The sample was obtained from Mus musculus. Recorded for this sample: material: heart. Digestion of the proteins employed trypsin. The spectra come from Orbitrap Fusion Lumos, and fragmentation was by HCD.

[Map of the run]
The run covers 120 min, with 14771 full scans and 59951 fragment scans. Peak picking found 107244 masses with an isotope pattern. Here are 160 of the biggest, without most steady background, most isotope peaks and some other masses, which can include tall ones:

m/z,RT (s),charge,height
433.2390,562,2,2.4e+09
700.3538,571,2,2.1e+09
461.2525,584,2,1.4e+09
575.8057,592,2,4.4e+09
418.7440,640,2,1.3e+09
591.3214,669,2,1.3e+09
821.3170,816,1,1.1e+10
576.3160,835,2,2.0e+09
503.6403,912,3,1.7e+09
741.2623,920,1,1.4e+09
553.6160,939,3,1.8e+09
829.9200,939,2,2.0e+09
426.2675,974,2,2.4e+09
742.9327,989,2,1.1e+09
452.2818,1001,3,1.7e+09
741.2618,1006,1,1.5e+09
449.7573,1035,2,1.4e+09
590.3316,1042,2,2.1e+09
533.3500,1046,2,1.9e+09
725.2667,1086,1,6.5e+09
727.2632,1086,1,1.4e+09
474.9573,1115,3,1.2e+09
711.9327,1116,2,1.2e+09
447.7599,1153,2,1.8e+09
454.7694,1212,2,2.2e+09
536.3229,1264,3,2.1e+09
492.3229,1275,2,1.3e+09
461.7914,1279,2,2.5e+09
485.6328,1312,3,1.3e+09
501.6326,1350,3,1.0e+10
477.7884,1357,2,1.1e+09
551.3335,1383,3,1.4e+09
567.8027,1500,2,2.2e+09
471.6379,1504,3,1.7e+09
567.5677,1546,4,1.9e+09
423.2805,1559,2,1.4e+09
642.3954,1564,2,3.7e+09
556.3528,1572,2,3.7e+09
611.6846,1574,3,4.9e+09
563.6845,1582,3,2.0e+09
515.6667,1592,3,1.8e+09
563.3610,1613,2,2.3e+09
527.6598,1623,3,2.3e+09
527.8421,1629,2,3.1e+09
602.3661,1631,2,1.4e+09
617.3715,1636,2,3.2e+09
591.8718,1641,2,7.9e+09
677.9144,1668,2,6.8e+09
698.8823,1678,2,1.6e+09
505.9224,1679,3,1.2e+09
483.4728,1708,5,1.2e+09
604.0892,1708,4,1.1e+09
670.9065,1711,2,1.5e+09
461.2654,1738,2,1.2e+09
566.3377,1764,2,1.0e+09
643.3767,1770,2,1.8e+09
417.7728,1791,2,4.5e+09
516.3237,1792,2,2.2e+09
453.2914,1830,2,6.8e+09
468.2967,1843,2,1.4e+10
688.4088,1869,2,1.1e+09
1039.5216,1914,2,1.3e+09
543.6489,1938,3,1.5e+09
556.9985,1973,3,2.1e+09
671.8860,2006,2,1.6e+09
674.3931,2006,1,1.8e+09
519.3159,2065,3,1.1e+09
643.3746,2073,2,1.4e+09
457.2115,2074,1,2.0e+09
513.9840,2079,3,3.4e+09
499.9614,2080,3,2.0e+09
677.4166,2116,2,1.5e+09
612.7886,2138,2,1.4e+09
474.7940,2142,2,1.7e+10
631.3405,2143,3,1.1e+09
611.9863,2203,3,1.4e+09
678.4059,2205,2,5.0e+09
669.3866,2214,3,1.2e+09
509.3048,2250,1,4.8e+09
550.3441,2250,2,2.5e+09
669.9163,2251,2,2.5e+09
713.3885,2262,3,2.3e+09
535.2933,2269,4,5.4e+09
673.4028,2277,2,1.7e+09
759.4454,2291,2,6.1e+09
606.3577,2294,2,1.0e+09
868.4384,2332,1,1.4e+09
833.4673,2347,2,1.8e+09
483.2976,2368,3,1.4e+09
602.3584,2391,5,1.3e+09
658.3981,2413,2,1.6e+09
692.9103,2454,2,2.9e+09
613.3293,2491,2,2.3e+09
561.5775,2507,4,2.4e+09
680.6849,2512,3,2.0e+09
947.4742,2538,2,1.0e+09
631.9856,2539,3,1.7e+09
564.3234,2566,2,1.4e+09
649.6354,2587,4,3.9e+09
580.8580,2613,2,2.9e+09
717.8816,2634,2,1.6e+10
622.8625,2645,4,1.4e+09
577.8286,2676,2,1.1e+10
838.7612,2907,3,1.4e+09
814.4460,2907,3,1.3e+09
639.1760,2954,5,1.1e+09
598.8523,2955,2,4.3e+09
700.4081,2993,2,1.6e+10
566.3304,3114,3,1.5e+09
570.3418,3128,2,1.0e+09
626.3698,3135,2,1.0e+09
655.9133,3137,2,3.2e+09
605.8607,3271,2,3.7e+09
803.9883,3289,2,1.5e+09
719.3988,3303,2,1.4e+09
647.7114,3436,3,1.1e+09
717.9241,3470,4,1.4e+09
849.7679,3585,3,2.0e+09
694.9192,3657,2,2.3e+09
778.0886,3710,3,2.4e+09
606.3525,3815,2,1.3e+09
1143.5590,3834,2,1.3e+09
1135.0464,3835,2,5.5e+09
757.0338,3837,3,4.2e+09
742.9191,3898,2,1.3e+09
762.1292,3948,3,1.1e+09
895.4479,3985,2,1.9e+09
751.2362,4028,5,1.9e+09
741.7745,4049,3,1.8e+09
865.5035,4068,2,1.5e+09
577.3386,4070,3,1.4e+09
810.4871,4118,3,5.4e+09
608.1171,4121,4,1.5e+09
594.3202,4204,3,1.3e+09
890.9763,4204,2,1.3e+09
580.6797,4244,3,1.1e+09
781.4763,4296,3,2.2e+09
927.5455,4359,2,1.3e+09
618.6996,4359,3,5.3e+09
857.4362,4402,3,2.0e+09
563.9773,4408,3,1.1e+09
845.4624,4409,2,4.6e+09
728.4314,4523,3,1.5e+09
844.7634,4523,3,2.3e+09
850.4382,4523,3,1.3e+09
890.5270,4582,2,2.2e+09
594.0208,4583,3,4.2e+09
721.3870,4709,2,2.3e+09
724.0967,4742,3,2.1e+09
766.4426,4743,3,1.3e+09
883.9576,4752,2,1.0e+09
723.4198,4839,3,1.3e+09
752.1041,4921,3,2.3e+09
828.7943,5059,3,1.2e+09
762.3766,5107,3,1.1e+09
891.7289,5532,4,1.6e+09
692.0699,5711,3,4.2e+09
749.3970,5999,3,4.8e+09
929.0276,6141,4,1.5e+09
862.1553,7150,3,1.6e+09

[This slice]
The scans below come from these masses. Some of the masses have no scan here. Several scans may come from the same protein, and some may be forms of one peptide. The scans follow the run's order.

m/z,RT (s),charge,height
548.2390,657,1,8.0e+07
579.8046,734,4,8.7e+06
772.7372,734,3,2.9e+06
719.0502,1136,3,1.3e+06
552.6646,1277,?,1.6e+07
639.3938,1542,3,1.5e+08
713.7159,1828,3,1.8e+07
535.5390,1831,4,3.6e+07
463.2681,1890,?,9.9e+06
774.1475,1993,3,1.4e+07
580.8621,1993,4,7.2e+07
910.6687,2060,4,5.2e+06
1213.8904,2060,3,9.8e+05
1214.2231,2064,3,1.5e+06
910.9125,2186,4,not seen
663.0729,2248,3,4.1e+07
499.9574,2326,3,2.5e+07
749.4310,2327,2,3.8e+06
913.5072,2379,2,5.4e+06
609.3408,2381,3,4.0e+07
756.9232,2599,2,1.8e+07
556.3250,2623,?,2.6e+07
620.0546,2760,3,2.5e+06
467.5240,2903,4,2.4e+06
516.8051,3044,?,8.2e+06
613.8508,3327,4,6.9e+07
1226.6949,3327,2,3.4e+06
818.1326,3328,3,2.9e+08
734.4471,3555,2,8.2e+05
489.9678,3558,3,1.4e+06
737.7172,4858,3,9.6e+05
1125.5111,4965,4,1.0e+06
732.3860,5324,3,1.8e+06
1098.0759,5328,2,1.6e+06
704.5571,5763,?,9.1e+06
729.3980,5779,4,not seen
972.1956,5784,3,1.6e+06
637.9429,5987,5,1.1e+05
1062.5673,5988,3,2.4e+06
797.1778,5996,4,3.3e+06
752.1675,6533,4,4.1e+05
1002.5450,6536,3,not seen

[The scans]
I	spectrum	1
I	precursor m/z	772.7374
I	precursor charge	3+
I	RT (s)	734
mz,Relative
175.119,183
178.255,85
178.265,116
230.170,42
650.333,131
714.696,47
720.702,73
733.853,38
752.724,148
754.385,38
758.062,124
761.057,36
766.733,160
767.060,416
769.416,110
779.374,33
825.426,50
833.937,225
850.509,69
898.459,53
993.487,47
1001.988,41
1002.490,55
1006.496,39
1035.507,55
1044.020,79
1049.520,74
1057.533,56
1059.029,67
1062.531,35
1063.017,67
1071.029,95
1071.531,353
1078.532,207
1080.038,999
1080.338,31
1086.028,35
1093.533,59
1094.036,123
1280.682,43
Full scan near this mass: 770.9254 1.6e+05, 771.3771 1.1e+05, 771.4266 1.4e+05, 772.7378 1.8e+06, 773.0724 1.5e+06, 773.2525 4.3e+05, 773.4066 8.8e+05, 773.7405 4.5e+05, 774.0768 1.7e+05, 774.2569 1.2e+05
Call: (tmtpro)-SEEERTTEAEK(tmtpro)NER [0.90]
Protein: Moesin (Msn, P26041)
Ions assigned:
175.119 → y1
850.509 → y4
1280.682 → y8
769.416 → y10^2
833.937 → y11^2
898.459 → y12^2
650.333 → b3
779.374 → b4
733.853 → b10^2
825.426 → y11-NH3^2
1062.531 → b13-H2O^2
766.733 → precursor-H2O^3
767.060 → precursor-NH3^3

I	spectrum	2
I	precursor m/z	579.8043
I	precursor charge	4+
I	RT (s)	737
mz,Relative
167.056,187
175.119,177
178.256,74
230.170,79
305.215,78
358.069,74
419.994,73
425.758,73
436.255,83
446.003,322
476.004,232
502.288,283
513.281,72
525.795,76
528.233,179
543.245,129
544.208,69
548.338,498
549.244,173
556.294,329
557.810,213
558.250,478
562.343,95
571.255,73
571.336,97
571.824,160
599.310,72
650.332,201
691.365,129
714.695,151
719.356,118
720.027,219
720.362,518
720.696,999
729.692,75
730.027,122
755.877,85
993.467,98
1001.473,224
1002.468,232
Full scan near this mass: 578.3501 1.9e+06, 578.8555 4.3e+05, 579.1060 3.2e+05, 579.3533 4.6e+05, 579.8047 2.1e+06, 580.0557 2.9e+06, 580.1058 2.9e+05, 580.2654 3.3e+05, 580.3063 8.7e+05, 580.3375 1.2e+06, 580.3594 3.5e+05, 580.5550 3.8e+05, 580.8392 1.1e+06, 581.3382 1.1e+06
Call: (tmtpro)-SEEERTTEAEK(tmtpro)NER [0.99]
Protein: Moesin (Msn, P26041)
Ions assigned:
175.119 → y1
425.758 → y4^2
525.795 → y6^2
691.365 → y9^2
513.281 → y10^3
556.294 → y11^3
599.310 → y12^3
650.332 → b3
714.695 → b13^3
305.215 → tag ion

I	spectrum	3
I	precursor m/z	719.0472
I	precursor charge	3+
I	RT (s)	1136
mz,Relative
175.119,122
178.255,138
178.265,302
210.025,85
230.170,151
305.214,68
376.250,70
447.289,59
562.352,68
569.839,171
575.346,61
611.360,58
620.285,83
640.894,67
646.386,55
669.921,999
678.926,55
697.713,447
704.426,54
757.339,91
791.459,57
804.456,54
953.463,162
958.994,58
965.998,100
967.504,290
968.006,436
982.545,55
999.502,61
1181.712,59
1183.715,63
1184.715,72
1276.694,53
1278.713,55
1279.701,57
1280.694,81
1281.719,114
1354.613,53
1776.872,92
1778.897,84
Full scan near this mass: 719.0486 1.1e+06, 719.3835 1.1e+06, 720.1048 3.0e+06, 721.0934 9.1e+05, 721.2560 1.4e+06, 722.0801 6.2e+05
Call: (tmtpro)-K(tmtpro)TANDM(ox)IHAENMR [0.90]
Protein: Moesin (Msn, P26041)
Ions assigned:
175.119 → y1
620.285 → y5
757.339 → y6
569.839 → b5^2
953.463 → y8-CH4SO
1354.613 → y12-CH4SO
697.713 → precursor-CH4SO^3
305.214 → tag ion

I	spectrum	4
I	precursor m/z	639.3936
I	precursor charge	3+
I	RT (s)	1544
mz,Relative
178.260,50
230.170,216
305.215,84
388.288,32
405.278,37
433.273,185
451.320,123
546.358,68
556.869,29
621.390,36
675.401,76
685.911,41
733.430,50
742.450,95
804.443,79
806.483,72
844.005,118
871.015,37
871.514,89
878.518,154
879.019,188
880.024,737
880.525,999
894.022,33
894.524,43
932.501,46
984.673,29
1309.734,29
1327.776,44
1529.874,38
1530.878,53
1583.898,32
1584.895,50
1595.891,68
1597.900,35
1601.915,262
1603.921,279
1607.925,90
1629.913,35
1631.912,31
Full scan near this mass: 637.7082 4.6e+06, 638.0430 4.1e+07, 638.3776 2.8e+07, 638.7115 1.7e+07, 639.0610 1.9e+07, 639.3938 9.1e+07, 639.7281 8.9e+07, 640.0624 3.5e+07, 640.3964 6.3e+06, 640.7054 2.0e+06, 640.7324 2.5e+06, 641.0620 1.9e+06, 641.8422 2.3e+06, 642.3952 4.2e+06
Call: (tmtpro)-QIEEQTK(tmtpro)K(tmtpro) [0.99]
Protein: Moesin (Msn, P26041)
Ions assigned:
451.320 → y1
984.673 → y3
556.869 → y4^2
621.390 → y5^2
685.911 → y6^2
742.450 → y7^2
433.273 → b1
546.358 → b2
675.401 → b3
804.443 → b4
932.501 → b5
733.430 → b7^2
405.278 → a1
305.215 → tag ion

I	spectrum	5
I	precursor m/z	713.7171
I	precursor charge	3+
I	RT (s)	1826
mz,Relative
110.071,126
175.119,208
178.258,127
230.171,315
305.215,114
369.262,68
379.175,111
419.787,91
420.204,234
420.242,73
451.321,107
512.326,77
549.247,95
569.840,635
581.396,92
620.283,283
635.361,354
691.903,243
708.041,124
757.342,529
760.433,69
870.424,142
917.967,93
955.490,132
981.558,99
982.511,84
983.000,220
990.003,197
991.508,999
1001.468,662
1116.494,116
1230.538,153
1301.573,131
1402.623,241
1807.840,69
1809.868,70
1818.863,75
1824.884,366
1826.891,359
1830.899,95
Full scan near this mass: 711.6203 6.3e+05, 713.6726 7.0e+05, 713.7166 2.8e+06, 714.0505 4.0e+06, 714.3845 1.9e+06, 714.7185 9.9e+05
Compared with scan 3, this peptide measures about 15.99 Da lighter. The peaks in common include scan 3's b5^2, y1, y5 and y6.
Call: (tmtpro)-K(tmtpro)TANDMIHAENMR [0.99]
Protein: Moesin (Msn, P26041)
Ions assigned:
175.119 → y1
420.204 → y3
549.247 → y4
620.283 → y5
757.342 → y6
379.175 → y6^2
870.424 → y7
1001.468 → y8
1116.494 → y9
1230.538 → y10
1301.573 → y11
1402.623 → y12
369.262 → b1^2
419.787 → b2^2
512.326 → b4^2
569.840 → b5^2
635.361 → b6^2
691.903 → b7^2
760.433 → b8^2
708.041 → precursor-NH3^3
110.071 → immonium H
305.215 → tag ion

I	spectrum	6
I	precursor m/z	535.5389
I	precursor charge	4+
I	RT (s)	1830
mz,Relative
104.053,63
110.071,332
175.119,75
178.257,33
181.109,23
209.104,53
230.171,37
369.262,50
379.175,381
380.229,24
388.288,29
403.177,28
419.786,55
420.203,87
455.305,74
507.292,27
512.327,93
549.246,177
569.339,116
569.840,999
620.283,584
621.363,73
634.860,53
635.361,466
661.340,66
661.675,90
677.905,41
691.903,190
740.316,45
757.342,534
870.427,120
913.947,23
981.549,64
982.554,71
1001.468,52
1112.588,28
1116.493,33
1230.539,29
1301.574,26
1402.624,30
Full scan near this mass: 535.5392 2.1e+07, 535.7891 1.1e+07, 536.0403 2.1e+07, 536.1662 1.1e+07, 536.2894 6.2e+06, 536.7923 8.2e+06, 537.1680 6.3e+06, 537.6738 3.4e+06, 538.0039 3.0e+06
The same neutral mass as scan 5, at another charge and at about the same time. Recurring here: that scan's y6, y6^2, y7, y8, y9, y10, y11 and y12.
Call: (tmtpro)-K(tmtpro)TANDMIHAENMR [0.99]
Protein: Moesin (Msn, P26041)
Ions assigned:
175.119 → y1
420.203 → y3
549.246 → y4
620.283 → y5
757.342 → y6
379.175 → y6^2
870.427 → y7
1001.468 → y8
1116.493 → y9
1230.539 → y10
1301.574 → y11
1402.624 → y12
369.262 → b1^2
419.786 → b2^2
455.305 → b3^2
512.327 → b4^2
569.840 → b5^2
635.361 → b6^2
691.903 → b7^2
507.292 → b8^3
403.177 → y3-NH3
740.316 → y6-NH3
181.109 → HA-CO internal
209.104 → HA internal
104.053 → immonium M
110.071 → immonium H

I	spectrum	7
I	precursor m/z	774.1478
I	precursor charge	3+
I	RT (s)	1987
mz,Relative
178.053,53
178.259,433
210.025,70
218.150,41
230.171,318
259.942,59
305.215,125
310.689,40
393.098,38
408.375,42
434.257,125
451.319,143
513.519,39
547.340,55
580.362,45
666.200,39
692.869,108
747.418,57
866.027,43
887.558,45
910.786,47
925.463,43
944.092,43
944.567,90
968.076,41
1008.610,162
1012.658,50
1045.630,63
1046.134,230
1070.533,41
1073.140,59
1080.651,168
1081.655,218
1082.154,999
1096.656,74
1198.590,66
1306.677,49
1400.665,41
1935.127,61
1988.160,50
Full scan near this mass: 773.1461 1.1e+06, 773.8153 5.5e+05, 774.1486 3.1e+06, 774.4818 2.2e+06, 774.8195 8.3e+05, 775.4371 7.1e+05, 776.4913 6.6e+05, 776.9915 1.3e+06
Call: (tmtpro)-ELAEK(tmtpro)EK(tmtpro)EK(tmtpro) [0.90]
Protein: Moesin (Msn, P26041)
Ions assigned:
451.319 → y1
580.362 → y2
1012.658 → y3
887.558 → y7^2
944.092 → y8^2
434.257 → b1
547.340 → b2
747.418 → b4
305.215 → tag ion

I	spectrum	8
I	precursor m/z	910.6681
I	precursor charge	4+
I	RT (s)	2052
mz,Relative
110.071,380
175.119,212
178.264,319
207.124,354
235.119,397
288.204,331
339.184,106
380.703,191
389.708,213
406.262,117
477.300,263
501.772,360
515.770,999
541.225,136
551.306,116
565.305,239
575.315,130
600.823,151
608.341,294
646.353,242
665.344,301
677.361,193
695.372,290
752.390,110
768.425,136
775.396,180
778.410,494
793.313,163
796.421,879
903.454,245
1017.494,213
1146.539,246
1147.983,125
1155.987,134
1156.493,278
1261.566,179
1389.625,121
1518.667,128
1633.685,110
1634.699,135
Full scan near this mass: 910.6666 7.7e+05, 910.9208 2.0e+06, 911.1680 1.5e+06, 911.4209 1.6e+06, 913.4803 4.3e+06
Call: (tmtpro)-TAMSTPHVAEPAENEHDEQDENGAEASAELR [0.99]
Protein: Moesin (Msn, P26041)
Ions assigned:
175.119 → y1
288.204 → y2
575.315 → y5
646.353 → y6
775.396 → y7
903.454 → y9
1017.494 → y10
1146.539 → y11
1261.566 → y12
1389.625 → y13
1518.667 → y14
1633.685 → y15
1155.987 → y21^2
406.262 → b1
477.300 → b2
608.341 → b3
695.372 → b4
796.421 → b5
515.770 → b7^2
565.305 → b8^2
600.823 → b9^2
665.344 → b10^2
677.361 → b4-H2O
778.410 → b5-H2O
768.425 → a5
207.124 → PH-CO internal
235.119 → PH internal
541.225 → PAENE internal
110.071 → immonium H
1156.493 → y21^2+i
1634.699 → y15+i

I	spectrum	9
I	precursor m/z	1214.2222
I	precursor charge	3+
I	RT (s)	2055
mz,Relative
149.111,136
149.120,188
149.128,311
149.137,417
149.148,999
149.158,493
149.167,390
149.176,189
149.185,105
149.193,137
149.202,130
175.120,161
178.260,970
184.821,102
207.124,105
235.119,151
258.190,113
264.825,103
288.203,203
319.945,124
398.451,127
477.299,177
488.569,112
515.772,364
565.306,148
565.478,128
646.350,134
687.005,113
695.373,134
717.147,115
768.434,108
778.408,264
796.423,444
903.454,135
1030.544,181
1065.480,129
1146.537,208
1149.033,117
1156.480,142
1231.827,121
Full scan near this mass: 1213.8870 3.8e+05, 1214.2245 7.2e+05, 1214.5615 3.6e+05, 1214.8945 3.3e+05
Call: (tmtpro)-TAMSTPHVAEPAENEHDEQDENGAEASAELR via the M+1 peak [0.65]; alternatively (tmtpro)-TAMSTPHVAEPAEN(deam)EHDEQDENGAEASAELR [0.15]
The extra dalton could be deamidation or an isotope peak.
Protein: Moesin (Msn, P26041), if the peptide is right
Ions assigned (top candidate):
175.120 → y1
288.203 → y2
646.350 → y6
903.454 → y9
1146.537 → y11
477.299 → b2
695.373 → b4
796.423 → b5
1030.544 → b7
515.772 → b7^2
565.306 → b8^2
778.408 → b5-H2O

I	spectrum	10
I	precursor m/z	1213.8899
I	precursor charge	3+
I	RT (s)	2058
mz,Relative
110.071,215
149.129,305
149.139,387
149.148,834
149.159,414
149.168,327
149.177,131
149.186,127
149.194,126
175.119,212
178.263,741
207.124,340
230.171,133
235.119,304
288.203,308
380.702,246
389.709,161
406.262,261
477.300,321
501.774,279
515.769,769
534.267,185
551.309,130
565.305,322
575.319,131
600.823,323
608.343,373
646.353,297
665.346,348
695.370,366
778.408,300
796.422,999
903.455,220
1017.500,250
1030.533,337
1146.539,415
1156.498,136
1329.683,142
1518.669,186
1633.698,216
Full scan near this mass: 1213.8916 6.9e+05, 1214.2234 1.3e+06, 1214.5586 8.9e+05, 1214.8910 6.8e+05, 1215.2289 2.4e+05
Same neutral mass as scan 8, at another charge and at about the same time. Shared peaks include scan 8's y2, y5, y6, y9, y10, y11, y14 and y15.
Call: (tmtpro)-TAMSTPHVAEPAENEHDEQDENGAEASAELR [0.99]
Protein: Moesin (Msn, P26041)
Ions assigned:
175.119 → y1
288.203 → y2
575.319 → y5
646.353 → y6
903.455 → y9
1017.500 → y10
1146.539 → y11
1518.669 → y14
1633.698 → y15
406.262 → b1
477.300 → b2
608.343 → b3
695.370 → b4
796.422 → b5
1030.533 → b7
515.769 → b7^2
565.305 → b8^2
600.823 → b9^2
1329.683 → b10
665.346 → b10^2
778.408 → b5-H2O
207.124 → PH-CO internal
235.119 → PH internal
534.267 → PHVAE internal
110.071 → immonium H

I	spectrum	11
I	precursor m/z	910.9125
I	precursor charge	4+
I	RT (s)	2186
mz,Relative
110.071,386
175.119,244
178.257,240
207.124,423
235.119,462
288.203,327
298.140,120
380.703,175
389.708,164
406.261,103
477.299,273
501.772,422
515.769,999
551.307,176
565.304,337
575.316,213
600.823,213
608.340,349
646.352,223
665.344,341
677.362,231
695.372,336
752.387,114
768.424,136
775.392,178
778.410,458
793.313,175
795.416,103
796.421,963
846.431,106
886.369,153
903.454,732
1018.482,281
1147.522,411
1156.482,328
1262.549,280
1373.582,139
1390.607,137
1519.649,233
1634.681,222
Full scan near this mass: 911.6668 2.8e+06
Relative to scan 10, the neutral mass is about 0.97 Da heavier. The peaks in common include that scan's b8^2, b9^2, b10^2, y1, y2, y5, y6 and y9. Moved by the same mass: scan 10's y10 to 1018.482, y11 to 1147.522, y14 to 1519.649, y15 to 1634.681.
Call: (tmtpro)-TAMSTPHVAEPAENEHDEQDEN(deam)GAEASAELR [0.99]
Protein: Moesin (Msn, P26041)
Ions assigned:
175.119 → y1
288.203 → y2
575.316 → y5
646.352 → y6
775.392 → y7
846.431 → y8
903.454 → y9
1018.482 → y10
1147.522 → y11
1262.549 → y12
1390.607 → y13
1519.649 → y14
1634.681 → y15
886.369 → y16^2
1156.482 → y21^2
406.261 → b1
477.299 → b2
608.340 → b3
695.372 → b4
796.421 → b5
515.769 → b7^2
565.304 → b8^2
600.823 → b9^2
665.344 → b10^2
1373.582 → y13-NH3
677.362 → b4-H2O
778.410 → b5-H2O
768.424 → a5
207.124 → PH-CO internal
235.119 → PH internal
298.140 → AEP internal
110.071 → immonium H

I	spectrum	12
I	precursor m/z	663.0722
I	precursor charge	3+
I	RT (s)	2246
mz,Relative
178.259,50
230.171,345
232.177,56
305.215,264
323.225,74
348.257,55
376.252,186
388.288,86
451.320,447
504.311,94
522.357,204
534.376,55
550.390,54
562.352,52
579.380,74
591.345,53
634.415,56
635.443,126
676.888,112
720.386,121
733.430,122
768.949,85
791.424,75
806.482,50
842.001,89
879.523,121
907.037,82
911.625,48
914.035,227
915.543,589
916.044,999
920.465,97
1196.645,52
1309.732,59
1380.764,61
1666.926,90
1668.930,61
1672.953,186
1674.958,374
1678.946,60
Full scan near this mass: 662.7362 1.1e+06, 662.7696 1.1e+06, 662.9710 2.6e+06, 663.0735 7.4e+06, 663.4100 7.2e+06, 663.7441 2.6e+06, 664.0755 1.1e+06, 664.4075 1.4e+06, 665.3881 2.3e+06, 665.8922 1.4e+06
Call: (tmtpro)-AQSEAEK(tmtpro)LAK(tmtpro) [0.99]
Protein: Moesin (Msn, P26041)
Ions assigned:
451.320 → y1
522.357 → y2
635.443 → y3
534.376 → y4^2
634.415 → y6^2
806.482 → y9^2
376.252 → b1
504.311 → b2
591.345 → b3
720.386 → b4
791.424 → b5
920.465 → b6
676.888 → b7^2
733.430 → b8^2
768.949 → b9^2
348.257 → a1
305.215 → tag ion

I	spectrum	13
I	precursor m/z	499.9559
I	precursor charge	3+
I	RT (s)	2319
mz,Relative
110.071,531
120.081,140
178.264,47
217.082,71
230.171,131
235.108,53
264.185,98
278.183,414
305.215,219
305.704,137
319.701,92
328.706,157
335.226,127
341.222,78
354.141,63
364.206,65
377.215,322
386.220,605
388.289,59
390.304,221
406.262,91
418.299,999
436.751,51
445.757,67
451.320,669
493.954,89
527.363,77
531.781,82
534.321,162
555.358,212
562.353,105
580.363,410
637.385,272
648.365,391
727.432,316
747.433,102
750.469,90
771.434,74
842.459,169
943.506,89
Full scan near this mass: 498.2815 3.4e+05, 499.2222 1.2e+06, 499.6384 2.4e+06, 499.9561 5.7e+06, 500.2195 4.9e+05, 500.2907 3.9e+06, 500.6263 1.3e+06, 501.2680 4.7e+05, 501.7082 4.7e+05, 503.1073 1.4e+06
Call: (tmtpro)-IHTDFEK(tmtpro) [0.99]
Protein: Obg-like ATPase 1 (Ola1, Q9CZ30)
Ions assigned:
451.320 → y1
580.363 → y2
727.432 → y3
842.459 → y4
943.506 → y5
418.299 → b1
555.358 → b2
278.183 → b2^2
328.706 → b3^2
771.434 → b4
386.220 → b4^2
562.353 → y2-H2O
531.781 → y6-H2O^2
319.701 → b3-H2O^2
377.215 → b4-H2O^2
390.304 → a1
527.363 → a2
493.954 → precursor-H2O^3
217.082 → TD internal
354.141 → HTD internal
110.071 → immonium H
120.081 → immonium F
305.215 → tag ion
Apparently also in the isolation window: (tmtpro)-TQNVLGEK(tmtpro)/3 at m/z 499.64, with b2 534.321, y3 637.385, b3 648.365, b4 747.433, y4 750.469

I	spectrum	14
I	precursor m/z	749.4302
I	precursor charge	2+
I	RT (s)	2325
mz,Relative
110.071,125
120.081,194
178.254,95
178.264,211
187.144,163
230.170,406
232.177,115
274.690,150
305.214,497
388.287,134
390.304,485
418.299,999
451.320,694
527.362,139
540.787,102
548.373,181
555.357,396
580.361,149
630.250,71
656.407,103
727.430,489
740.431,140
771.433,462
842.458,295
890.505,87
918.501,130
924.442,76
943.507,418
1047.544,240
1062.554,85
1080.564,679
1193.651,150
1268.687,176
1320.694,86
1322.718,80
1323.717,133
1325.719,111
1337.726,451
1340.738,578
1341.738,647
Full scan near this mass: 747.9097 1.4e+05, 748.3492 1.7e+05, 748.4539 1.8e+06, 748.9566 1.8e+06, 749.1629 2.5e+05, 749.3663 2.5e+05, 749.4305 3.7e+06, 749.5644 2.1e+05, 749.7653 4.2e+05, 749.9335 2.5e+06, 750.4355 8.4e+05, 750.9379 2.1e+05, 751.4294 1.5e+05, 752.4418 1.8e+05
Same neutral mass as scan 13, at another charge and at about the same time. Recurring here: that scan's b1, b2, b4, y1, y2, y3, y4 and y5.
Call: (tmtpro)-IHTDFEK(tmtpro) [0.99]
Protein: Obg-like ATPase 1 (Ola1, Q9CZ30)
Ions assigned:
451.320 → y1
580.361 → y2
727.430 → y3
842.458 → y4
943.507 → y5
1080.564 → y6
540.787 → y6^2
418.299 → b1
555.357 → b2
656.407 → b3
771.433 → b4
918.501 → b5
1047.544 → b6
1062.554 → y6-H2O
390.304 → a1
527.362 → a2
890.505 → a5
740.431 → precursor-H2O^2
110.071 → immonium H
120.081 → immonium F
305.214 → tag ion

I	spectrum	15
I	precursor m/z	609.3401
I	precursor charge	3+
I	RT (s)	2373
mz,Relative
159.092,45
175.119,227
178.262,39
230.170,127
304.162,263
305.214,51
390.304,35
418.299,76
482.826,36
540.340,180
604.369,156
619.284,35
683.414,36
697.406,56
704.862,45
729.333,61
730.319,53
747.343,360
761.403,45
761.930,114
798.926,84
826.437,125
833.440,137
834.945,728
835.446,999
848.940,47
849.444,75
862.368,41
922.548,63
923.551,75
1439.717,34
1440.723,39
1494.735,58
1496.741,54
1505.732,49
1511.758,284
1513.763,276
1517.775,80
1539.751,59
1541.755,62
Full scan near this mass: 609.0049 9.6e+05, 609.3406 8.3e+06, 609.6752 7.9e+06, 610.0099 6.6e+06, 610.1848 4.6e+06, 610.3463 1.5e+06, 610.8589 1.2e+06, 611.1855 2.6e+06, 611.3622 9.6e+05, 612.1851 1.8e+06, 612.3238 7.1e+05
Call: (tmtpro)-LNK(tmtpro)DQWEER [0.99]
Protein: Moesin (Msn, P26041)
Ions assigned:
175.119 → y1
304.162 → y2
619.284 → y4
747.343 → y5
862.368 → y6
704.862 → y8^2
418.299 → b1
482.826 → b3^2
540.340 → b4^2
604.369 → b5^2
697.406 → b6^2
761.930 → b7^2
729.333 → y5-H2O
730.319 → y5-NH3
390.304 → a1
159.092 → immonium W
305.214 → tag ion

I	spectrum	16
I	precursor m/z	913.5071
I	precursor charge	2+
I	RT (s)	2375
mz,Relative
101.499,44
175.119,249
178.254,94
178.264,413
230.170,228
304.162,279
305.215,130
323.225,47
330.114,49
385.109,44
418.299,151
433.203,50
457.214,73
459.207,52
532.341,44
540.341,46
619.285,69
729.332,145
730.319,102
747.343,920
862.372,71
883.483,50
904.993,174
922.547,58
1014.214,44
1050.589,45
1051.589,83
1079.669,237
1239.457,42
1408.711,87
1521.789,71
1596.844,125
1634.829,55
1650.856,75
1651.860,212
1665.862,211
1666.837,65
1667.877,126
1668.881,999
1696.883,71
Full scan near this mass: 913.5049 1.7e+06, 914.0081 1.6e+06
Same neutral mass as scan 15, at another charge and at about the same time. Shared peaks include that scan's b1, b4^2, y1, y2, y4, y5 and y6.
Call: (tmtpro)-LNK(tmtpro)DQWEER [0.99]
Protein: Moesin (Msn, P26041)
Ions assigned:
175.119 → y1
304.162 → y2
433.203 → y3
619.285 → y4
747.343 → y5
862.372 → y6
1408.711 → y8
418.299 → b1
532.341 → b2
1079.669 → b4
540.341 → b4^2
729.332 → y5-H2O
730.319 → y5-NH3
904.993 → precursor-NH3^2
305.215 → tag ion

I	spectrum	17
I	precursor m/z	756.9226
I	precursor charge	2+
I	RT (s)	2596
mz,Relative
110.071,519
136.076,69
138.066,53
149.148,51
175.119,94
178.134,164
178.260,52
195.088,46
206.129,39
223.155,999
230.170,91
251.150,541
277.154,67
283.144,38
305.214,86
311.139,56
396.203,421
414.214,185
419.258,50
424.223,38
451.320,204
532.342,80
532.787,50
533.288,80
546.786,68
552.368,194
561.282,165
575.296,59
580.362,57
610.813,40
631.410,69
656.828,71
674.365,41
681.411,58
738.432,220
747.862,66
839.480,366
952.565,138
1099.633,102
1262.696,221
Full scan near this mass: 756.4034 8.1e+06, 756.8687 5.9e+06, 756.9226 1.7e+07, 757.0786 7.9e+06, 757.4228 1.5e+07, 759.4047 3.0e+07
Call: HIYFITGETK(tmtpro) [0.99]
Protein: Heat shock protein HSP 90-alpha (Hsp90aa1, P07901)
Ions assigned:
451.320 → y1
552.368 → y2
681.411 → y3
738.432 → y4
839.480 → y5
952.565 → y6
1099.633 → y7
1262.696 → y8
251.150 → b2
414.214 → b3
561.282 → b4
674.365 → b5
396.203 → b3-H2O
223.155 → a2
533.288 → a4
277.154 → IY internal
283.144 → YF-CO internal
311.139 → YF internal
424.223 → IYF internal
110.071 → immonium H
136.076 → immonium Y
305.214 → tag ion

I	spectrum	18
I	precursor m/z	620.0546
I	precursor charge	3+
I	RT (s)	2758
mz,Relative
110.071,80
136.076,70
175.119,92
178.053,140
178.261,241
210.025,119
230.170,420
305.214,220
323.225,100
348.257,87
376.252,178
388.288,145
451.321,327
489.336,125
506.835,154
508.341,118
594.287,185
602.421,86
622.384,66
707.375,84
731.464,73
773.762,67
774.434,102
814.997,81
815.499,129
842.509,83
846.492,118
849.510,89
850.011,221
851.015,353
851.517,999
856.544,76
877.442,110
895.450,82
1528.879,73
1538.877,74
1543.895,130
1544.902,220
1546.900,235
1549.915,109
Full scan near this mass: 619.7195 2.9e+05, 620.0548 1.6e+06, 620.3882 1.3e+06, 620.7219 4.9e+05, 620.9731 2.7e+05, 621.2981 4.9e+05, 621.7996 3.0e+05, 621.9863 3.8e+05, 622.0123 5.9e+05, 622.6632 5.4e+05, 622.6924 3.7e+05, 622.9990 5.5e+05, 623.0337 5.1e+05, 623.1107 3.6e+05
Call: (tmtpro)-ALLEN(deam)EK(tmtpro)K(tmtpro) [0.99]
Protein: Moesin (Msn, P26041)
Ions assigned:
451.321 → y1
506.835 → y3^2
376.252 → b1
489.336 → b2
602.421 → b3
731.464 → b4
846.492 → b5
348.257 → a1
305.214 → tag ion

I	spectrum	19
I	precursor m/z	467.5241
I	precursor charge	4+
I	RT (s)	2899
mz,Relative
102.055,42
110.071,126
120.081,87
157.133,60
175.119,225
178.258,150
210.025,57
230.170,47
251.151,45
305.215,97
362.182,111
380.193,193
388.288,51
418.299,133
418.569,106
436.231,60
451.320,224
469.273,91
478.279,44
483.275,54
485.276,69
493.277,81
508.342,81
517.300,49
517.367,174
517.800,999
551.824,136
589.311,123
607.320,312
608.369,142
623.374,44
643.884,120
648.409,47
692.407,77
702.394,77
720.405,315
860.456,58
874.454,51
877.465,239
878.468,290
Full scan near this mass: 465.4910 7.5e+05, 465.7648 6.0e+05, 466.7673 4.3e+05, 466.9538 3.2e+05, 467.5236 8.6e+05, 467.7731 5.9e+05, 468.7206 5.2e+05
Call: ELHINLIPSK(tmtpro)QDR [0.99]
Protein: Heat shock protein HSP 90-alpha (Hsp90aa1, P07901)
Ions assigned:
175.119 → y1
469.273 → y5^2
517.800 → y6^2
380.193 → b3
493.277 → b4
607.320 → b5
720.405 → b6
362.182 → b3-H2O
589.311 → b5-H2O
702.394 → b6-H2O
102.055 → a1
692.407 → a6
251.151 → LH internal
478.279 → LHIN internal
110.071 → immonium H
305.215 → tag ion

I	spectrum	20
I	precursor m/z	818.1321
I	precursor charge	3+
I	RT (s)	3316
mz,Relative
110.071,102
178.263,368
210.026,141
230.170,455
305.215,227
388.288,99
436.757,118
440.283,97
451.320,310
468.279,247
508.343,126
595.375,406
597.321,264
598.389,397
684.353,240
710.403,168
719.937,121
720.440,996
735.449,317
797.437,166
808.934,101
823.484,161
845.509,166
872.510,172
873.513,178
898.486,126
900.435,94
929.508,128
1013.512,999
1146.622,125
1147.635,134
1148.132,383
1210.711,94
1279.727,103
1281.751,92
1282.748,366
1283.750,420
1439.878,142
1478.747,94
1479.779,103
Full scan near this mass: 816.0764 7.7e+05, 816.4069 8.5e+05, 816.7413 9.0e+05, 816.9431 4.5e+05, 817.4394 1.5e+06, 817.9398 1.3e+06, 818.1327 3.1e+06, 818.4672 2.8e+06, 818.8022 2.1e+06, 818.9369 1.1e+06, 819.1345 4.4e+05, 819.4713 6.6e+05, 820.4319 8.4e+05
Call: (tmtpro)-YESLTDPSK(tmtpro)LDSGK(tmtpro) [0.99]
Protein: Heat shock protein HSP 90-alpha (Hsp90aa1, P07901) (or a close relative)
Ions assigned:
451.320 → y1
508.343 → y2
595.375 → y3
710.403 → y4
823.484 → y5
1439.878 → y8
720.440 → y8^2
468.279 → b1
597.321 → b2
684.353 → b3
797.437 → b4
898.486 → b5
1013.512 → b6
929.508 → b11^2
440.283 → a1
845.509 → PSK(tmtpro)LD internal
305.215 → tag ion

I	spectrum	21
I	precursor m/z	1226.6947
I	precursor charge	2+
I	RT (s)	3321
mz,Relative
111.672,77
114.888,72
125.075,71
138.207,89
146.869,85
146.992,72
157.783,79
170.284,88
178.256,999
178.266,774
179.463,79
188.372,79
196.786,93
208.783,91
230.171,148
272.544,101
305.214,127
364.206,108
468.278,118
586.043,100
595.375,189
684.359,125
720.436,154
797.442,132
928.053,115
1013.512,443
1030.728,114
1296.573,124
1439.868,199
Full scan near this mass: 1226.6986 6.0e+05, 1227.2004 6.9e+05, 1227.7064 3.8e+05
The same neutral mass as scan 20, in a different charge state and at about the same time. The peaks in common include scan 20's b1, b3, b4, b6, y3, y8 and y8^2.
Call: (tmtpro)-YESLTDPSK(tmtpro)LDSGK(tmtpro) [0.90]
Protein: Heat shock protein HSP 90-alpha (Hsp90aa1, P07901) (or a close relative)
Ions assigned:
595.375 → y3
1439.868 → y8
720.436 → y8^2
468.278 → b1
684.359 → b3
797.442 → b4
1013.512 → b6
305.214 → tag ion

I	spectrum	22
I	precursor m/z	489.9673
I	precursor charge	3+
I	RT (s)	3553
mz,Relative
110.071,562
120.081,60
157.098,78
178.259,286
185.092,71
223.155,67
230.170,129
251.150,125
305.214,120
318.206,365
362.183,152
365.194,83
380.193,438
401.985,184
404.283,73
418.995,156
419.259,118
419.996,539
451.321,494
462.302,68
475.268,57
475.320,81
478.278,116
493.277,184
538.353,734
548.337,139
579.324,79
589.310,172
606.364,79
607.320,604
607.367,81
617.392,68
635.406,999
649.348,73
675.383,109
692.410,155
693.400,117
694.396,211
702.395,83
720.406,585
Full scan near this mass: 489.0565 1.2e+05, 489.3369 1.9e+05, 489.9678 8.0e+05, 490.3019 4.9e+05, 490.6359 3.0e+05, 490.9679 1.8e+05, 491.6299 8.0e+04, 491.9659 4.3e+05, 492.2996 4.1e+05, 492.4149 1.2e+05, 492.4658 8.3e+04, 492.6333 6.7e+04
Compared with scan 19, this peptide measures about 399.19 Da lighter. Shared peaks include that scan's b3, b4, b5 and b6. Shifted by that mass, divided by the ion's charge: scan 19's y6^2 to 318.206 (y3^2 here).
Call: ELHINLIPSK(tmtpro) [0.99]
Protein: Heat shock protein HSP 90-alpha (Hsp90aa1, P07901)
Ions assigned:
451.321 → y1
538.353 → y2
635.406 → y3
318.206 → y3^2
380.193 → b3
493.277 → b4
607.320 → b5
720.406 → b6
617.392 → y3-H2O
362.183 → b3-H2O
475.268 → b4-H2O
589.310 → b5-H2O
702.395 → b6-H2O
579.324 → a5
692.410 → a6
157.098 → PS-CO internal
185.092 → PS internal
223.155 → LH-CO internal
251.150 → LH internal
365.194 → HIN internal
478.278 → LHIN internal
110.071 → immonium H
305.214 → tag ion

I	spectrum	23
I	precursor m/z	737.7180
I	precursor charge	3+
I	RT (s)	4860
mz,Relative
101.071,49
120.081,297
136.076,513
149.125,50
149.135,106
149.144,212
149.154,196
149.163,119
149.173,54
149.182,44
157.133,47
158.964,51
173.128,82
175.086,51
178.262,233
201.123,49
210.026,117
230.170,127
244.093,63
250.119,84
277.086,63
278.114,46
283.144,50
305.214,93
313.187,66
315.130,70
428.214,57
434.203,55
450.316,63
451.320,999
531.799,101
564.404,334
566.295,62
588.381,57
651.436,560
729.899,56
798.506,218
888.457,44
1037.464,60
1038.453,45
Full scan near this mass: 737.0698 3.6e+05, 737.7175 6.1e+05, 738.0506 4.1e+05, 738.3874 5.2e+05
Call: IAQDLEM(ox)YGVNYFSIK(tmtpro) [0.90]
Protein: Moesin (Msn, P26041)
Ions assigned:
451.320 → y1
564.404 → y2
651.436 → y3
798.506 → y4
313.187 → b3
428.214 → b4
1037.464 → b9
157.133 → a2
173.128 → SI-CO internal
201.123 → SI internal
244.093 → QD internal
250.119 → NY-CO internal
277.086 → EM(ox) internal
278.114 → NY internal
315.130 → AQD internal
434.203 → YGVN internal
101.071 → immonium Q
120.081 → immonium F
136.076 → immonium Y
305.214 → tag ion

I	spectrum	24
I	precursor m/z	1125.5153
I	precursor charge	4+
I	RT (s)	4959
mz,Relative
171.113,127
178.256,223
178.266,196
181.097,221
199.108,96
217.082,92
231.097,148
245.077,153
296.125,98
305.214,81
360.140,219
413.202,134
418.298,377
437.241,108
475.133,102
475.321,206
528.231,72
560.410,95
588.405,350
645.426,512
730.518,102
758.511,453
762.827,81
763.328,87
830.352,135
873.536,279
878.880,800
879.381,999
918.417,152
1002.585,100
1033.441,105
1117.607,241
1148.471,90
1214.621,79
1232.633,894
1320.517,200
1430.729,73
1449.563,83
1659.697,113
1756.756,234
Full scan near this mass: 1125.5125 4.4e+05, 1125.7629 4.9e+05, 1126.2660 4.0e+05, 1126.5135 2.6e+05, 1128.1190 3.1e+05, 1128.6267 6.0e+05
Call: (tmtpro)-LGLGIDEDDPTVDDTSAAVTEEM(ox)PPLEGDDDTSRMEEVD [0.45]; alternatively (tmtpro)-LGLGIDEDDPTVDDTSAAVTEEMPPLEGDDDTSRM(ox)EEVD [0.40]
Localization is not certain.
Protein: Heat shock protein HSP 90-alpha (Hsp90aa1, P07901)
Ions assigned (top candidate):
418.298 → b1
475.321 → b2
588.405 → b3
645.426 → b4
758.511 → b5
873.536 → b6
1002.585 → b7
1117.607 → b8
1232.633 → b9
1430.729 → b11
1214.621 → b9-H2O
560.410 → a3
730.518 → a5
171.113 → GL internal
181.097 → PT-H2O internal
199.108 → PT internal
217.082 → DT internal
231.097 → TE internal
245.077 → DE internal
360.140 → TEE internal
413.202 → DPTV internal
437.241 → PPLE internal
475.133 → DEDD internal
528.231 → PTVDD internal
305.214 → tag ion

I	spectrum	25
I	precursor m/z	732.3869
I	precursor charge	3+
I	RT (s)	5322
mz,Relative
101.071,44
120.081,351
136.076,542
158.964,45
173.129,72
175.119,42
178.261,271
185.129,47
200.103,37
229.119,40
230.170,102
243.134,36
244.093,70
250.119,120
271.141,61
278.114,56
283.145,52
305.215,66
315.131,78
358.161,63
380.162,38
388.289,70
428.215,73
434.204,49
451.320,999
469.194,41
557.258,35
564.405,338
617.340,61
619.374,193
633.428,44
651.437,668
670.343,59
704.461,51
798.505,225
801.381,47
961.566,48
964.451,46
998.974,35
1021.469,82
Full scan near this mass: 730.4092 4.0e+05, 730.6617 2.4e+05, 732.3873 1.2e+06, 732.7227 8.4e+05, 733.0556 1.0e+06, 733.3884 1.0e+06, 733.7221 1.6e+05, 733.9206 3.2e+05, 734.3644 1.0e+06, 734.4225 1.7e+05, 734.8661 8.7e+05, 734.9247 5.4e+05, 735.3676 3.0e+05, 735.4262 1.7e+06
Against scan 23, this peptide measures about 15.99 Da lighter. Recurring here: that scan's b4, y1, y2, y3 and y4. Shifted by that mass: that scan's b9 to 1021.469.
Call: IAQDLEMYGVNYFSIK(tmtpro) [0.99]
Protein: Moesin (Msn, P26041)
Ions assigned:
451.320 → y1
564.405 → y2
651.437 → y3
798.505 → y4
961.566 → y5
185.129 → b2
428.215 → b4
670.343 → b6
801.381 → b7
964.451 → b8
1021.469 → b9
633.428 → y3-H2O
200.103 → AQ internal
229.119 → DL internal
243.134 → LE internal
244.093 → QD internal
250.119 → NY-CO internal
271.141 → GVN internal
278.114 → NY internal
315.131 → AQD internal
358.161 → DLE internal
434.204 → YGVN internal
101.071 → immonium Q
120.081 → immonium F
136.076 → immonium Y
305.215 → tag ion

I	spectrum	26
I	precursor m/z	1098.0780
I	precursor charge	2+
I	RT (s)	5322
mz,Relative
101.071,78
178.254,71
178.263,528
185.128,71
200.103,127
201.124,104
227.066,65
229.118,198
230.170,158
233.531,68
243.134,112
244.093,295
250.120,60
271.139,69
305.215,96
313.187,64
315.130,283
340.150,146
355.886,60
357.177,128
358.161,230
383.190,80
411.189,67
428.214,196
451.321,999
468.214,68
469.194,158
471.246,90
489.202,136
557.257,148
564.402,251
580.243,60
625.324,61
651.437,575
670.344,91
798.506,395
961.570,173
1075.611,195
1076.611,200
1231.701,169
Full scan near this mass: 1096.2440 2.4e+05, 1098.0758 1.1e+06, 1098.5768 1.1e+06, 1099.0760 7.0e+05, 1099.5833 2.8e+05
Same neutral mass as scan 25, at another charge and at about the same time. Shared peaks include that scan's b2, b4, b6, y1, y2, y3, y4 and y5.
Call: IAQDLEMYGVNYFSIK(tmtpro) [0.99]
Protein: Moesin (Msn, P26041)
Ions assigned:
451.321 → y1
564.402 → y2
651.437 → y3
798.506 → y4
961.570 → y5
1075.611 → y6
1231.701 → y8
185.128 → b2
313.187 → b3
428.214 → b4
670.344 → b6
411.189 → b4-NH3
200.103 → AQ internal
201.124 → SI internal
229.118 → DL internal
243.134 → LE internal
244.093 → QD internal
271.139 → GVN internal
315.130 → AQD internal
340.150 → DLE-H2O internal
357.177 → QDL internal
358.161 → DLE internal
489.202 → DLEM internal
101.071 → immonium Q
305.215 → tag ion
1076.611 → y6+i

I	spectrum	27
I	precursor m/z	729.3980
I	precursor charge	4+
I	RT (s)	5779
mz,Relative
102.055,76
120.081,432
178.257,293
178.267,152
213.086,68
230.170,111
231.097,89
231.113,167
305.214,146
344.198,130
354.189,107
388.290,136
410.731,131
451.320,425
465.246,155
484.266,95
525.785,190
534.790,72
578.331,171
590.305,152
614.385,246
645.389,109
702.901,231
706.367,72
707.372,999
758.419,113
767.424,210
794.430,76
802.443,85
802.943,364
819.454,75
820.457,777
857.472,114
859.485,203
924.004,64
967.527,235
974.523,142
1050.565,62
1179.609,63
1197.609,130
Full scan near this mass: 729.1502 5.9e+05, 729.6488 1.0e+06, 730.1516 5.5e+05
Call: (tmtpro)-C(cam)LELFTELAEDK(tmtpro)ENYK(tmtpro) [0.99]
Protein: Heat shock protein HSP 90-alpha (Hsp90aa1, P07901)
Ions assigned:
451.320 → y1
614.385 → y2
857.472 → y4
645.389 → y5^2
702.901 → y6^2
767.424 → y7^2
802.943 → y8^2
859.485 → y9^2
924.004 → y10^2
974.523 → y11^2
465.246 → b1
578.331 → b2
707.372 → b3
820.457 → b4
967.527 → b5
1197.609 → b7
758.419 → y7-H2O^2
794.430 → y8-NH3^2
802.443 → b4-H2O
1050.565 → b6-H2O
1179.609 → b7-H2O
213.086 → TE-H2O internal
231.097 → TE internal
102.055 → immonium E
120.081 → immonium F
305.214 → tag ion

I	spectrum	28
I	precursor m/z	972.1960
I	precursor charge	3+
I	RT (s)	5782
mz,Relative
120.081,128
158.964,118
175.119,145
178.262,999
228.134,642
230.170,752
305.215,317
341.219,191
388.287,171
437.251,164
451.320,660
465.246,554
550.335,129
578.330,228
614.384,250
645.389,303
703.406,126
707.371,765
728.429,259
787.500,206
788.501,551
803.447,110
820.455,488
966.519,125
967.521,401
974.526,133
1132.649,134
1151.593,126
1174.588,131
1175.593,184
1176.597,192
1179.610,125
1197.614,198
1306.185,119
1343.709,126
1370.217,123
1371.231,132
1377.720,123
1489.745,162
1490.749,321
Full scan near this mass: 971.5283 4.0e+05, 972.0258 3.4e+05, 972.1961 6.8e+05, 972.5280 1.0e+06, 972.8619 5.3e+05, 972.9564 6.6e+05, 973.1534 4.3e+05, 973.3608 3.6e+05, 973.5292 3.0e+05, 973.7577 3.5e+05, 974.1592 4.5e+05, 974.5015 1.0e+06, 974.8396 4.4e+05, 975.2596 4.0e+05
Same neutral mass as scan 27, at another charge and at about the same time. Shared peaks include that scan's b3, b4, b5, b7, y1, y2, y5^2 and y11^2.
Call: (tmtpro)-C(cam)LELFTELAEDK(tmtpro)ENYK(tmtpro) [0.99]
Protein: Heat shock protein HSP 90-alpha (Hsp90aa1, P07901)
Ions assigned:
451.320 → y1
614.384 → y2
728.429 → y3
645.389 → y5^2
974.526 → y11^2
465.246 → b1
578.330 → b2
707.371 → b3
820.455 → b4
967.521 → b5
1197.614 → b7
1179.610 → b7-H2O
437.251 → a1
550.335 → a2
966.519 → precursor-NH3^3
120.081 → immonium F
305.215 → tag ion

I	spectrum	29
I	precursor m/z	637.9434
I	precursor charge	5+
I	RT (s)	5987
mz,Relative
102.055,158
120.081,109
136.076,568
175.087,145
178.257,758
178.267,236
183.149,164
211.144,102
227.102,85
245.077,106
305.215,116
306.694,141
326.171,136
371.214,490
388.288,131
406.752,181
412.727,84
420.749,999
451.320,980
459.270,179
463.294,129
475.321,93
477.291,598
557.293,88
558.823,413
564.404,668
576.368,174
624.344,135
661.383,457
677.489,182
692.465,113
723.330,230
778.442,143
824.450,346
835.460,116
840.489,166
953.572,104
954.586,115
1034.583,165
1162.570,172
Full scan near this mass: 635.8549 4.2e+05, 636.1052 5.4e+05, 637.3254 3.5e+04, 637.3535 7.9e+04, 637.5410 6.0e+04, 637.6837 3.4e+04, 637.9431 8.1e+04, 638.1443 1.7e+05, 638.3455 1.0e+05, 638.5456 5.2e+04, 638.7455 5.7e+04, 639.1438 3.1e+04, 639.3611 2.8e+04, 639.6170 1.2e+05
Call: (tmtpro)-HGLEVIYMIEPIDEYC(cam)VQQLK(tmtpro) [0.90]
Protein: Heat shock protein HSP 90-alpha (Hsp90aa1, P07901)
Ions assigned:
451.320 → y1
564.404 → y2
692.465 → y3
306.694 → b3^2
371.214 → b4^2
840.489 → b5
420.749 → b5^2
953.572 → b6
477.291 → b6^2
558.823 → b7^2
624.344 → b8^2
183.149 → PI-CO internal
211.144 → PI internal
227.102 → EP internal
245.077 → DE internal
326.171 → PID internal
102.055 → immonium E
136.076 → immonium Y
305.215 → tag ion

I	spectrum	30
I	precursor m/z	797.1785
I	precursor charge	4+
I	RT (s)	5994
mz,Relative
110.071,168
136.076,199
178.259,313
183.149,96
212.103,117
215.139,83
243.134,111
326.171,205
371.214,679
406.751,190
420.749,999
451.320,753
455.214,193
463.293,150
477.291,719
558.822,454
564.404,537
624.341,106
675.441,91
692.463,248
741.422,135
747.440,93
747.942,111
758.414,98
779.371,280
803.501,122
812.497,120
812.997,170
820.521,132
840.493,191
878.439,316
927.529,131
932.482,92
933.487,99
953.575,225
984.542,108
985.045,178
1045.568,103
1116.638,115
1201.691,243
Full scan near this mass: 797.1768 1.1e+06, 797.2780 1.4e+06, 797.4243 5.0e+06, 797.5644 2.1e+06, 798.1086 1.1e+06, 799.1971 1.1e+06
Same neutral mass as scan 29, in a different charge state and at about the same time. Shared peaks include scan 29's b5^2, b6, b6^2, b7^2, b8^2, y1, y2 and y3.
Call: (tmtpro)-HGLEVIYMIEPIDEYC(cam)VQQLK(tmtpro) [0.90]
Protein: Heat shock protein HSP 90-alpha (Hsp90aa1, P07901)
Ions assigned:
451.320 → y1
564.404 → y2
692.463 → y3
820.521 → y4
741.422 → b4
371.214 → b4^2
840.493 → b5
420.749 → b5^2
953.575 → b6
477.291 → b6^2
1116.638 → b7
558.822 → b7^2
624.341 → b8^2
675.441 → y3-NH3
803.501 → y4-NH3
812.497 → a5
215.139 → LE-CO internal
243.134 → LE internal
326.171 → PID internal
455.214 → EPID internal
110.071 → immonium H
136.076 → immonium Y

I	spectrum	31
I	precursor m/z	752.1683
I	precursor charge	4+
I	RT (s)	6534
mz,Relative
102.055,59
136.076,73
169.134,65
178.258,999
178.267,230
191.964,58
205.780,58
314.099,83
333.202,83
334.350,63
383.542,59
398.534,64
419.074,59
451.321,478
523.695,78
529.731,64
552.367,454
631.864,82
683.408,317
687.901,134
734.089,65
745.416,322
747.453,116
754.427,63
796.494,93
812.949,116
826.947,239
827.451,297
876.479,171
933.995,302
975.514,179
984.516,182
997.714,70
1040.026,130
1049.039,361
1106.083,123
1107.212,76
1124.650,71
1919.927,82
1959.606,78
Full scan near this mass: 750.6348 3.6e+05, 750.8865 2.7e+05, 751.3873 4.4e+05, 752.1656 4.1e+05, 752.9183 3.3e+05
Call: (tmtpro)-ETLVYLTHLDYVDTEIIMTK(tmtpro) [0.99]
Protein: Exportin-1 (Xpo1, Q6P5F9)
Ions assigned:
451.321 → y1
552.367 → y2
683.408 → y3
796.494 → y4
747.453 → b4
1124.650 → b7
687.901 → b9^2
745.416 → b10^2
826.947 → b11^2
876.479 → b12^2
933.995 → b13^2
984.516 → b14^2
1049.039 → b15^2
333.202 → y3-H2O^2
975.514 → b14-H2O^2
1040.026 → b15-H2O^2
102.055 → immonium E
136.076 → immonium Y
827.451 → b11^2+i

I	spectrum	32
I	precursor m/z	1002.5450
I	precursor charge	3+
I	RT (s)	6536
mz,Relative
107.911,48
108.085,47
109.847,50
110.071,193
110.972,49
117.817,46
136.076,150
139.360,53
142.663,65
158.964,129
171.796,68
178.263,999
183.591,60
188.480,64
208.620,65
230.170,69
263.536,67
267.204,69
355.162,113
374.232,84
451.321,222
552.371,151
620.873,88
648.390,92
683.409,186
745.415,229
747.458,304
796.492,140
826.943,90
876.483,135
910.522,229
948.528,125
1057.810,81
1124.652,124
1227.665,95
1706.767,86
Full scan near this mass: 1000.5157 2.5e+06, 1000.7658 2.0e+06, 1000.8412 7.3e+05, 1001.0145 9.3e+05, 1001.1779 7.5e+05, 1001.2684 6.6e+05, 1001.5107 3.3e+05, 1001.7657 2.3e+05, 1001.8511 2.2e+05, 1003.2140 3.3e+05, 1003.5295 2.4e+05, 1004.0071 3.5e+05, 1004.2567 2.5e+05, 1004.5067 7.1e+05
Same neutral mass as scan 31, at another charge and at about the same time. The peaks in common include scan 31's b7, b10^2, b11^2, b12^2, y1, y2, y3 and y4.
Call: (tmtpro)-ETLVYLTHLDYVDTEIIMTK(tmtpro) [0.90]
Protein: Exportin-1 (Xpo1, Q6P5F9)
Ions assigned:
451.321 → y1
552.371 → y2
683.409 → y3
796.492 → y4
648.390 → b3
747.458 → b4
910.522 → b5
1124.652 → b7
745.415 → b10^2
826.943 → b11^2
876.483 → b12^2
110.071 → immonium H
136.076 → immonium Y

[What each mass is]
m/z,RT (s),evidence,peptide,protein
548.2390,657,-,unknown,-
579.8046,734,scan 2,(tmtpro)-SEEERTTEAEK(tmtpro)NER,Msn
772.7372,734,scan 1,(tmtpro)-SEEERTTEAEK(tmtpro)NER,Msn
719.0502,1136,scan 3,(tmtpro)-K(tmtpro)TANDM(ox)IHAENMR,Msn
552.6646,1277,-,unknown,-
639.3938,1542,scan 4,(tmtpro)-QIEEQTK(tmtpro)K(tmtpro),Msn
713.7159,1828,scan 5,(tmtpro)-K(tmtpro)TANDMIHAENMR,Msn
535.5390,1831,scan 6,(tmtpro)-K(tmtpro)TANDMIHAENMR,Msn
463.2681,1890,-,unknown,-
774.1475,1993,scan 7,(tmtpro)-ELAEK(tmtpro)EK(tmtpro)EK(tmtpro),Msn
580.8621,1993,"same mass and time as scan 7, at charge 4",(tmtpro)-ELAEK(tmtpro)EK(tmtpro)EK(tmtpro),Msn
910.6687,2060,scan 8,(tmtpro)-TAMSTPHVAEPAENEHDEQDENGAEASAELR,Msn
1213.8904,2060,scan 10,(tmtpro)-TAMSTPHVAEPAENEHDEQDENGAEASAELR,Msn
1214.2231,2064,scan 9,(tmtpro)-TAMSTPHVAEPAENEHDEQDENGAEASAELR via the M+1 peak (uncertain),"Msn, if the peptide is right"
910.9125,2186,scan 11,(tmtpro)-TAMSTPHVAEPAENEHDEQDEN(deam)GAEASAELR,Msn
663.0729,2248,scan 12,(tmtpro)-AQSEAEK(tmtpro)LAK(tmtpro),Msn
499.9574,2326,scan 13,(tmtpro)-IHTDFEK(tmtpro),Ola1
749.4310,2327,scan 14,(tmtpro)-IHTDFEK(tmtpro),Ola1
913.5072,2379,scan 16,(tmtpro)-LNK(tmtpro)DQWEER,Msn
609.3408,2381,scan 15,(tmtpro)-LNK(tmtpro)DQWEER,Msn
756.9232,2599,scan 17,HIYFITGETK(tmtpro),Hsp90aa1
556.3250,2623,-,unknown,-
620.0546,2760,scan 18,(tmtpro)-ALLEN(deam)EK(tmtpro)K(tmtpro),Msn
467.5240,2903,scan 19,ELHINLIPSK(tmtpro)QDR,Hsp90aa1
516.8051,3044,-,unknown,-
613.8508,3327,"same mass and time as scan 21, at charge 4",(tmtpro)-YESLTDPSK(tmtpro)LDSGK(tmtpro),Hsp90aa1 (or a close relative)
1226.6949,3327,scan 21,(tmtpro)-YESLTDPSK(tmtpro)LDSGK(tmtpro),Hsp90aa1 (or a close relative)
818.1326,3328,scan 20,(tmtpro)-YESLTDPSK(tmtpro)LDSGK(tmtpro),Hsp90aa1 (or a close relative)
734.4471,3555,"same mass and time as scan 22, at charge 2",ELHINLIPSK(tmtpro),Hsp90aa1
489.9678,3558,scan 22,ELHINLIPSK(tmtpro),Hsp90aa1
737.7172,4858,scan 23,IAQDLEM(ox)YGVNYFSIK(tmtpro),Msn
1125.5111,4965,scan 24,(tmtpro)-LGLGIDEDDPTVDDTSAAVTEEM(ox)PPLEGDDDTSRMEEVD (site uncertain),Hsp90aa1
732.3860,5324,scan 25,IAQDLEMYGVNYFSIK(tmtpro),Msn
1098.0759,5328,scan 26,IAQDLEMYGVNYFSIK(tmtpro),Msn
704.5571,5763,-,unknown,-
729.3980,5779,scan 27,(tmtpro)-C(cam)LELFTELAEDK(tmtpro)ENYK(tmtpro),Hsp90aa1
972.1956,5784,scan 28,(tmtpro)-C(cam)LELFTELAEDK(tmtpro)ENYK(tmtpro),Hsp90aa1
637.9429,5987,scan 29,(tmtpro)-HGLEVIYMIEPIDEYC(cam)VQQLK(tmtpro),Hsp90aa1
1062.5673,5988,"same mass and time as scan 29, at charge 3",(tmtpro)-HGLEVIYMIEPIDEYC(cam)VQQLK(tmtpro),Hsp90aa1
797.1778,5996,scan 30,(tmtpro)-HGLEVIYMIEPIDEYC(cam)VQQLK(tmtpro),Hsp90aa1
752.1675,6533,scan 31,(tmtpro)-ETLVYLTHLDYVDTEIIMTK(tmtpro),Xpo1
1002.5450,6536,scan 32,(tmtpro)-ETLVYLTHLDYVDTEIIMTK(tmtpro),Xpo1

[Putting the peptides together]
- Scans 1, 2, 3, 4, 5, 6, 7, 8, 10, 11, 12, 15, 16, 18, 23, 25 and 26: 9 peptides of Moesin (Msn, P26041). These scans cover residues 163-171, 194-209, 321-328, 331-339, 353-360, 382-391, 465-495, 504-517 and 538-550 of its 577 residues. Scan 9 may belong here too.
- Scans 17, 19, 20, 21, 22, 24, 27, 28, 29 and 30: 7 peptides of Heat shock protein HSP 90-alpha (Hsp90aa1, P07901). These scans cover residues 61-87, 421-436, 491-500, 515-535 and 695-733 of its 733 residues. 1 of the peptides could also come from a close relative.